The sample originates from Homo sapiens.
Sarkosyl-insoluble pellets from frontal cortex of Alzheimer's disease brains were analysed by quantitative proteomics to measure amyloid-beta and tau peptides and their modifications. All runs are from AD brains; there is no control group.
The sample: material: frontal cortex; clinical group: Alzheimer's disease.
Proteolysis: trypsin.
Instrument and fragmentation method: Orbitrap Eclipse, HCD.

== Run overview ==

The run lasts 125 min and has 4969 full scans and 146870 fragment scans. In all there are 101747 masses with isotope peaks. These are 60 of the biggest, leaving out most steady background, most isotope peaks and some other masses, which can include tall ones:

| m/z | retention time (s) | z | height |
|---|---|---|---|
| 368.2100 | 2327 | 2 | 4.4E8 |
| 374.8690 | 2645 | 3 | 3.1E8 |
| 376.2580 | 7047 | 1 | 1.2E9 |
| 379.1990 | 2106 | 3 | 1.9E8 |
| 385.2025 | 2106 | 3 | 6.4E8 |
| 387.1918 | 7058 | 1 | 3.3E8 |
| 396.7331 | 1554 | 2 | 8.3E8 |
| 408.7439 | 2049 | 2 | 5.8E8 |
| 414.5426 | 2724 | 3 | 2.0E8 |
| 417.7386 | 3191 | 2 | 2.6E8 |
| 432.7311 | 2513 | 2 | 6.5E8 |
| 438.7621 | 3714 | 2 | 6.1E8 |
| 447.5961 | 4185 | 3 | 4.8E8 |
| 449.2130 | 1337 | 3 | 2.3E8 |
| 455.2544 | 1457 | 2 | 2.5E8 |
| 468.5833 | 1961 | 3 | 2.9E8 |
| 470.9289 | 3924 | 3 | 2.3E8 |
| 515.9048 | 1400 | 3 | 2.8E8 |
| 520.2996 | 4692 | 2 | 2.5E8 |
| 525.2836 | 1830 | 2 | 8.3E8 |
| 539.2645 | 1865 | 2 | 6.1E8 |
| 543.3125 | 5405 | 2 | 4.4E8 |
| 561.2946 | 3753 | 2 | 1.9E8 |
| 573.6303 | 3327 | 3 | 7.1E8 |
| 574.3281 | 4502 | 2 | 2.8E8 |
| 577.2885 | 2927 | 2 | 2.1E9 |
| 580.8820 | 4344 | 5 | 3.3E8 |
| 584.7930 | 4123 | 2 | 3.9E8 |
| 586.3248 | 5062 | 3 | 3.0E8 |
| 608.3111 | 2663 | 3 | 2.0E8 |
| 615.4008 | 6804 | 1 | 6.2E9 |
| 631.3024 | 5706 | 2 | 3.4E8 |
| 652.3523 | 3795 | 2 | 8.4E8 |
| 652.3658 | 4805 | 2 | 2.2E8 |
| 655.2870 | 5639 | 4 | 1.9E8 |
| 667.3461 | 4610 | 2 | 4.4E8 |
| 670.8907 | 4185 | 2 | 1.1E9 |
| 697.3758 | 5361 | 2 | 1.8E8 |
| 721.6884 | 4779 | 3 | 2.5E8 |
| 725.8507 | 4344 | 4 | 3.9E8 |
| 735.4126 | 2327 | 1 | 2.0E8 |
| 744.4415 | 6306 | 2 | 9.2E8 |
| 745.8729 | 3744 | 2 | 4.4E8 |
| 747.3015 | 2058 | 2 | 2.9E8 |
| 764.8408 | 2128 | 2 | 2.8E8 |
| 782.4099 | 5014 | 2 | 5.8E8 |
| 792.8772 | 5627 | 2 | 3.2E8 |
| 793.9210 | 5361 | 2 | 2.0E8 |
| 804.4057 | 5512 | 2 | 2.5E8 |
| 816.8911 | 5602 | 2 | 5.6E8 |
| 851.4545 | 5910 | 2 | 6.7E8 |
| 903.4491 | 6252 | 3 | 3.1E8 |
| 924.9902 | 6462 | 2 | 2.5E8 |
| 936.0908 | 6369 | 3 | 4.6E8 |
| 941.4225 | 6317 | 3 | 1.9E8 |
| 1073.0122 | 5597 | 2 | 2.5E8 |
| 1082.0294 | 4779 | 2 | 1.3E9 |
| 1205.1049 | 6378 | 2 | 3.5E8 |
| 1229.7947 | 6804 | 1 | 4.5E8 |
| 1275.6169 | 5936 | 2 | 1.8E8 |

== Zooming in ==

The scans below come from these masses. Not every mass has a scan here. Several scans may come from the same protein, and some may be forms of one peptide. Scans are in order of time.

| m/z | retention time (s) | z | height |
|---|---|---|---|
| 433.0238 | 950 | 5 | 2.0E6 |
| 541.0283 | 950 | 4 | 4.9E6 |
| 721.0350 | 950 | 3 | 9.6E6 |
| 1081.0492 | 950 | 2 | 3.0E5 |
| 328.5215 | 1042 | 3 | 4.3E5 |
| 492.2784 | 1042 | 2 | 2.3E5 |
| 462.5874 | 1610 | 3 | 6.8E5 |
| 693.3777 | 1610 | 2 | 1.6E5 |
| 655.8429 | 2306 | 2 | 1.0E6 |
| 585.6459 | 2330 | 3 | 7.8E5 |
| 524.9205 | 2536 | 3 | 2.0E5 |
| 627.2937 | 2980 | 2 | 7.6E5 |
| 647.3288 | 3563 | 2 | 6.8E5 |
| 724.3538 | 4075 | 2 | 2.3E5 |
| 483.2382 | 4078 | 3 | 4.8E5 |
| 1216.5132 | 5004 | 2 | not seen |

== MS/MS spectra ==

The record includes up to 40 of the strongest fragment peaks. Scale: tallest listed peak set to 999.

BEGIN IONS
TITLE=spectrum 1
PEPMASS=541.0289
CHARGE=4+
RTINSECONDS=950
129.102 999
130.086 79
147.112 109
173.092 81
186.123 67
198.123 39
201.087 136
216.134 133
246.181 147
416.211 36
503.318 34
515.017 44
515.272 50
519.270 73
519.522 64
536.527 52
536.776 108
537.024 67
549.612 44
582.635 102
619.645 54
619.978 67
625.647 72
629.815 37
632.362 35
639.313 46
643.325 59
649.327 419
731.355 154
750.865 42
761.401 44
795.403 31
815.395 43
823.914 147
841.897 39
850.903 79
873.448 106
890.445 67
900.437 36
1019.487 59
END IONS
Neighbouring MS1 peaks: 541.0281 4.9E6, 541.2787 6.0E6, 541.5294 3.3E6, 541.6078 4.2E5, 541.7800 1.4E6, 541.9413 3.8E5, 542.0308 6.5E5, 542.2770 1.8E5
First choice: QLQESQTSGDVKVEEKLDK (90%)
Peak identities: {"129.102": "y1-H2O", "147.112": "y1", "536.776": "prec-NH3^4", "130.086": "y1-NH3", "537.024": "prec-NH3^4 isotope", "536.527": "prec-H2O^4", "761.401": "y6", "815.395": "b7", "632.362": "y5", "503.318": "y4"}

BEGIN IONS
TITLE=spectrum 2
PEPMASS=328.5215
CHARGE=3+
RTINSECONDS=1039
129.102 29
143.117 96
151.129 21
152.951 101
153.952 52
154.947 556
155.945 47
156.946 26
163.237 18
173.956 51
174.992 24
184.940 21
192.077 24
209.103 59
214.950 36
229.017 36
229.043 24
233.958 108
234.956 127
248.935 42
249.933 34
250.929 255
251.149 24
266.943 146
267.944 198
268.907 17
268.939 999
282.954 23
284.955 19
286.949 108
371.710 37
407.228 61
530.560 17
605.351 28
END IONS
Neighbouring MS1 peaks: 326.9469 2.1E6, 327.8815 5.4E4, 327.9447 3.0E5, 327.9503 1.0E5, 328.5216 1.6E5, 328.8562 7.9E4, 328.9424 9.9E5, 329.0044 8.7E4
First choice: GLAHLHAHK (90%)
Peak identities: {"143.117": "a2", "407.228": "y7^2", "371.710": "y6^2", "129.102": "y1-H2O", "605.351": "y5"}

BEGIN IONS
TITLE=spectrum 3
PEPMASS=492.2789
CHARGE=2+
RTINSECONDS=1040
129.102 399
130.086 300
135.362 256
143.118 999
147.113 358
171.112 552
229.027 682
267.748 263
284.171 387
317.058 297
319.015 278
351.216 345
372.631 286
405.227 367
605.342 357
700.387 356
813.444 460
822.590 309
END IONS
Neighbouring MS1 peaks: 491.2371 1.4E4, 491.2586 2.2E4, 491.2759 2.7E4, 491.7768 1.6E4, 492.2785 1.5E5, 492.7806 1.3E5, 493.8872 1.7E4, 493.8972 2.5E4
First choice: GLAHLHAHK (99%)
Peak identities: {"143.118": "a2", "171.112": "b2", "813.444": "y7", "129.102": "y1-H2O", "284.171": "y2", "147.113": "y1", "700.387": "b7", "130.086": "y1-NH3"}

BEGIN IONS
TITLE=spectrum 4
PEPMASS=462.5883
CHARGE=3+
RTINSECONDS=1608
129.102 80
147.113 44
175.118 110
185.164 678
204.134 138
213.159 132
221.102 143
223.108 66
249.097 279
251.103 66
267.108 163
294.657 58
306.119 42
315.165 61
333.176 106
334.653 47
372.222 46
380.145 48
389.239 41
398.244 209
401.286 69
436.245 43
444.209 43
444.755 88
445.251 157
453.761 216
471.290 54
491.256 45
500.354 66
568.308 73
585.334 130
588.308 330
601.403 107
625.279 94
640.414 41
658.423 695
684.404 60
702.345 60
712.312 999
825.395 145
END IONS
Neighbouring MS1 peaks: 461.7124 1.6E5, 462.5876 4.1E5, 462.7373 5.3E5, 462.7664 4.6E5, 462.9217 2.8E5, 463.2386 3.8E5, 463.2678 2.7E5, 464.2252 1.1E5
First choice: KGSVVNVNPTNTR (99%)
Peak identities: {"588.308": "y5", "585.334": "b6", "175.118": "y1", "568.308": "b6-NH3", "684.404": "b7", "702.345": "y6", "294.657": "y5^2", "471.290": "b5", "372.222": "b4", "491.256": "y4"}
Probably mixed in: VISYEEGK (2+, m/z 462.74): y1 147.113, y2 204.134, b2 213.159, y3 333.176, y5 625.279, y6 712.312, y7 825.395

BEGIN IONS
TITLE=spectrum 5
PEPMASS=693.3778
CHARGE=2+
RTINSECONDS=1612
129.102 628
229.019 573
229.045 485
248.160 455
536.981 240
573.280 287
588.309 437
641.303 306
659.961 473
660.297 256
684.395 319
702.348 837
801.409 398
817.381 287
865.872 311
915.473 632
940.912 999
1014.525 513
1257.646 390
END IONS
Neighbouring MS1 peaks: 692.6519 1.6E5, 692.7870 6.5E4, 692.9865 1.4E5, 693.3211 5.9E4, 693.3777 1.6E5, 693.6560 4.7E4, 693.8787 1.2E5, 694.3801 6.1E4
Same neutral mass as scan 4, in a different charge state and at about the same time. Recurring here: that scan's b7, y5 and y6.
First choice: KGSVVNVNPTNTR (99%)
Peak identities: {"702.348": "y6", "915.473": "y8", "1014.525": "y9", "588.309": "y5", "801.409": "y7", "1257.646": "y12", "684.395": "b7"}

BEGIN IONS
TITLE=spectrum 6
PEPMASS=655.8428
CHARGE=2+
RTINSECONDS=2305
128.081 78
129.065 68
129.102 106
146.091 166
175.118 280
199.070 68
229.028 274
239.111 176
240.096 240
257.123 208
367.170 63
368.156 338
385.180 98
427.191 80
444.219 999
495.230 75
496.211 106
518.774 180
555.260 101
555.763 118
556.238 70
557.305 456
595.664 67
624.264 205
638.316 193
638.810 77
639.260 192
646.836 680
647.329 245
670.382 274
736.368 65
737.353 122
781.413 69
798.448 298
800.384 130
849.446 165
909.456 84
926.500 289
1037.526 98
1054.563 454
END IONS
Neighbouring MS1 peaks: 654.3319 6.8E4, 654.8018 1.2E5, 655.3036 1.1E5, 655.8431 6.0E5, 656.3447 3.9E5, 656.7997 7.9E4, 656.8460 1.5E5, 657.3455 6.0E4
First choice: QQQQQLLPGDR (99%)
Peak identities: {"444.219": "y4", "646.836": "prec-H2O^2", "557.305": "y5", "1054.563": "y9", "368.156": "b3-NH3", "798.448": "y7", "926.500": "y8", "175.118": "y1", "670.382": "y6", "647.329": "prec-NH3^2", "240.096": "b2-NH3", "257.123": "b2", "624.264": "b5-NH3", "518.774": "y9-H2O^2", "239.111": "b2-H2O", "849.446": "b7-H2O", "737.353": "b6-NH3", "496.211": "b4-NH3", "1037.526": "y9-NH3", "385.180": "b3", "427.191": "y4-NH3", "495.230": "b4-H2O", "781.413": "y7-NH3", "736.368": "b6-H2O", "367.170": "b3-H2O"}

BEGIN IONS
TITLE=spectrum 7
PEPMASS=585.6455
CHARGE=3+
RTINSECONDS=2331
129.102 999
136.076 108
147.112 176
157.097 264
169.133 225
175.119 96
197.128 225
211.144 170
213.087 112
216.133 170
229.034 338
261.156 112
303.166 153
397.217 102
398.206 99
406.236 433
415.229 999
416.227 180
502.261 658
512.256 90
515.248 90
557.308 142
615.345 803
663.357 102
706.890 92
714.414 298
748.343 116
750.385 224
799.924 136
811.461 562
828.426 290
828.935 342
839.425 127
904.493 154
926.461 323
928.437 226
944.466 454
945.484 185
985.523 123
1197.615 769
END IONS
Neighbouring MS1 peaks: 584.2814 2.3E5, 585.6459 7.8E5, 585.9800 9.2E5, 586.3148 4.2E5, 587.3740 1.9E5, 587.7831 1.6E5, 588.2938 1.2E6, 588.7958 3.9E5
First choice: VGVSSKPDSSPVLSPGNK (99%)
Peak identities: {"415.229": "y4", "129.102": "a2", "615.345": "y6", "1197.615": "y12", "502.261": "y5", "811.461": "y8", "944.466": "b10", "406.236": "y8^2", "926.461": "b10-H2O", "714.414": "y7", "828.426": "y17^2", "157.097": "b2", "169.133": "internal PV-CO", "197.128": "internal PV", "750.385": "y15^2", "147.112": "y1", "216.133": "internal SK", "303.166": "internal SSK", "799.924": "y16^2", "839.425": "b9-H2O", "985.523": "y10", "261.156": "y2", "213.087": "internal PD", "397.217": "y4-H2O", "663.357": "y13^2", "398.206": "y4-NH3", "512.256": "b11-H2O^2"}

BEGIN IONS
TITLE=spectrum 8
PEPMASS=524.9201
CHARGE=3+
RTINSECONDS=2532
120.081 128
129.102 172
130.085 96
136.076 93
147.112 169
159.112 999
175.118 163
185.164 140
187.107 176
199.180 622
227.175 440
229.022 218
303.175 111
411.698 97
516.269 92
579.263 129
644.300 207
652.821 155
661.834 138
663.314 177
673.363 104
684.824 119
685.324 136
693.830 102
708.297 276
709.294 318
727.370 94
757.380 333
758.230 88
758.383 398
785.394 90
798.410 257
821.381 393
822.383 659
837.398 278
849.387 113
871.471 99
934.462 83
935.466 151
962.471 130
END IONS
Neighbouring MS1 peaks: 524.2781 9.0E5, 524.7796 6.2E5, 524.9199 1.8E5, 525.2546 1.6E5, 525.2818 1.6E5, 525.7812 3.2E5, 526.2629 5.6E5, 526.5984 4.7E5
First choice: SVETGHLDGVFM(+15.99)HK (90%)
Peak identities: {"159.112": "a2", "821.381": "b8-H2O", "187.107": "b2", "129.102": "y1-H2O", "147.112": "y1", "685.324": "y12-H2O^2 isotope", "962.471": "y8", "120.081": "F immonium", "684.824": "y12-H2O^2", "849.387": "y7", "693.830": "y12^2", "130.085": "y1-NH3", "785.394": "y7-CH4SO"}

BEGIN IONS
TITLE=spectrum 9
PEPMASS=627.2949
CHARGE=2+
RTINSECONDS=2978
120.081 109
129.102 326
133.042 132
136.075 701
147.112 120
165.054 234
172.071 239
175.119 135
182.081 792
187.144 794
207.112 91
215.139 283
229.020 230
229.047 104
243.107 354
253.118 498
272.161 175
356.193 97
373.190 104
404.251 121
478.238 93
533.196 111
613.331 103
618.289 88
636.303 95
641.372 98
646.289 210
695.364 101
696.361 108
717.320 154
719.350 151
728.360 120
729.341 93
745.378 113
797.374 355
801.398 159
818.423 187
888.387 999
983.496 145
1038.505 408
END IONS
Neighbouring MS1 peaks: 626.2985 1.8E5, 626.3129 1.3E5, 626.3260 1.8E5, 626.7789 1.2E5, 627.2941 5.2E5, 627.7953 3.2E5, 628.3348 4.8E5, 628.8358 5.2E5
First choice: GNALKEDC(+57.02)IAY (99%)
Peak identities: {"888.387": "b8", "182.081": "y1", "136.075": "Y immonium", "253.118": "y2", "243.107": "b3", "172.071": "b2", "133.042": "C(cam) immonium", "728.360": "b7", "613.331": "b6", "356.193": "b4", "618.289": "prec-H2O^2"}

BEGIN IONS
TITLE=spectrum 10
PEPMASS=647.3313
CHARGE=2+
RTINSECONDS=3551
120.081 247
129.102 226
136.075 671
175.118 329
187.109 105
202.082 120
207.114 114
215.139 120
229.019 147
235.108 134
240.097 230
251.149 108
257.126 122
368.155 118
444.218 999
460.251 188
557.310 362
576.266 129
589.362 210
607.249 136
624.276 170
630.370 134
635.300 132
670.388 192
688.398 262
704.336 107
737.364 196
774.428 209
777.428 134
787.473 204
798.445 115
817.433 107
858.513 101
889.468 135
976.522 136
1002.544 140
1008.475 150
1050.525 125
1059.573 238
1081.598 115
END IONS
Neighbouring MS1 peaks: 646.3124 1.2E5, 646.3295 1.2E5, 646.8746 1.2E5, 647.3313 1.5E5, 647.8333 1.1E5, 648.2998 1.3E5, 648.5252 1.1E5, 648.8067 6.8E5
Against scan 6, this peptide measures about 17.02 Da lighter. Recurring here: that scan's y1, y4, y5, y6 and y7. Moved by the same mass: scan 6's b2 to 240.097, b3 to 368.155.
First choice: (-17.03)-QQQQQLLPGDR (99%)
Peak identities: {"444.218": "y4", "557.310": "y5", "175.118": "y1", "240.097": "b2", "737.364": "b6", "670.388": "y6", "624.276": "b5", "607.249": "b5-NH3", "368.155": "b3", "798.445": "y7"}

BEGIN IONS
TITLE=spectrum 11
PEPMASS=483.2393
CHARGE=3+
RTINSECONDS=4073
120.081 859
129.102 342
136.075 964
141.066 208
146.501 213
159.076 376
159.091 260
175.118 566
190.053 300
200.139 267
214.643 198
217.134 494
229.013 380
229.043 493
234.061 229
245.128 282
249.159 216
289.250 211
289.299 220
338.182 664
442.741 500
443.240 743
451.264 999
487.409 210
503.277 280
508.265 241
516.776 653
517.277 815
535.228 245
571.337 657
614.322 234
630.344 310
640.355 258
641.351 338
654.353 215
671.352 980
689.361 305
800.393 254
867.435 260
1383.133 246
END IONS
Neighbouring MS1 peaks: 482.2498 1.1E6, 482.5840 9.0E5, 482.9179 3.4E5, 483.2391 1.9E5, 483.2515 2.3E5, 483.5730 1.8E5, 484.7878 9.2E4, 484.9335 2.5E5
First choice: FHSYLEGYIYR (99%)
Peak identities: {"451.264": "y3", "671.352": "y5", "136.075": "Y immonium", "120.081": "F immonium", "338.182": "y2", "175.118": "y1", "800.393": "y6", "535.228": "b4", "614.322": "y4"}

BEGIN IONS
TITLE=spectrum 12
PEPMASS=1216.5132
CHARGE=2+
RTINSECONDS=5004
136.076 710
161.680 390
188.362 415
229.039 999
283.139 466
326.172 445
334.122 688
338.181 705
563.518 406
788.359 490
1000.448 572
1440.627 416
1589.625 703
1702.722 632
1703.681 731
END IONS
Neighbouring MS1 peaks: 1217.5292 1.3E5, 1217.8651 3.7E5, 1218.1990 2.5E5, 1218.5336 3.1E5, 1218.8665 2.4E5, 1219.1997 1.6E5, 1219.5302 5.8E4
First choice: WM(+15.99)APEVIAC(+57.02)DENPDATYDYR (70%); or W(+15.99)MAPEVIAC(+57.02)DENPDATYDYR (15%)
Peak identities for the leading candidate: {"136.076": "Y immonium", "338.181": "y2", "1589.625": "y13", "334.122": "b2", "1702.722": "y14", "1000.448": "y8", "788.359": "y6", "326.172": "internal PEV"}

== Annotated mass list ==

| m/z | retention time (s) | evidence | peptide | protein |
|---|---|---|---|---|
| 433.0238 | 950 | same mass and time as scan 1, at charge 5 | QLQESQTSGDVKVEEKLDK | DST |
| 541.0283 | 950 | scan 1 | QLQESQTSGDVKVEEKLDK | DST |
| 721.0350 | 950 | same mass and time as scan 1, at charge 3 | QLQESQTSGDVKVEEKLDK | DST |
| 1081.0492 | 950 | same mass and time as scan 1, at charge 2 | QLQESQTSGDVKVEEKLDK | DST |
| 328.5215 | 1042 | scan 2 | GLAHLHAHK | MINK1 |
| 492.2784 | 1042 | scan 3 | GLAHLHAHK | MINK1 |
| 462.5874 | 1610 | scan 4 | KGSVVNVNPTNTR | MINK1 (or a close relative) |
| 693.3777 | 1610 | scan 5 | KGSVVNVNPTNTR | MINK1 (or a close relative) |
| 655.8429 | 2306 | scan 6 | QQQQQLLPGDR | MINK1 |
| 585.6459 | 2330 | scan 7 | VGVSSKPDSSPVLSPGNK | MINK1 |
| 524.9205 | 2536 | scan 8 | SVETGHLDGVFM(+15.99)HK | MINK1 (or a close relative) |
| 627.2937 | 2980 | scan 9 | GNALKEDC(+57.02)IAY | MINK1 |
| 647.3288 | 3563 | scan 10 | (-17.03)-QQQQQLLPGDR | MINK1 |
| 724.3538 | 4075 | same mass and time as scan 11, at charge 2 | FHSYLEGYIYR | ARHGAP39 |
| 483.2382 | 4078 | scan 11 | FHSYLEGYIYR | ARHGAP39 |
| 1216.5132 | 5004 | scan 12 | WM(+15.99)APEVIAC(+57.02)DENPDATYDYR (site uncertain) | MINK1 (or a close relative) |

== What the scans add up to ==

- Scans 2, 3, 4, 5, 6, 7, 8, 9, 10 and 12: 7 peptides of Misshapen-like kinase 1 (MINK1, Q8N4C8). These scans cover residues 122-132, 140-148, 194-213, 491-501, 769-786, 991-1003 and 1278-1291 of its 1332 residues. 3 of the peptides could also come from a close relative.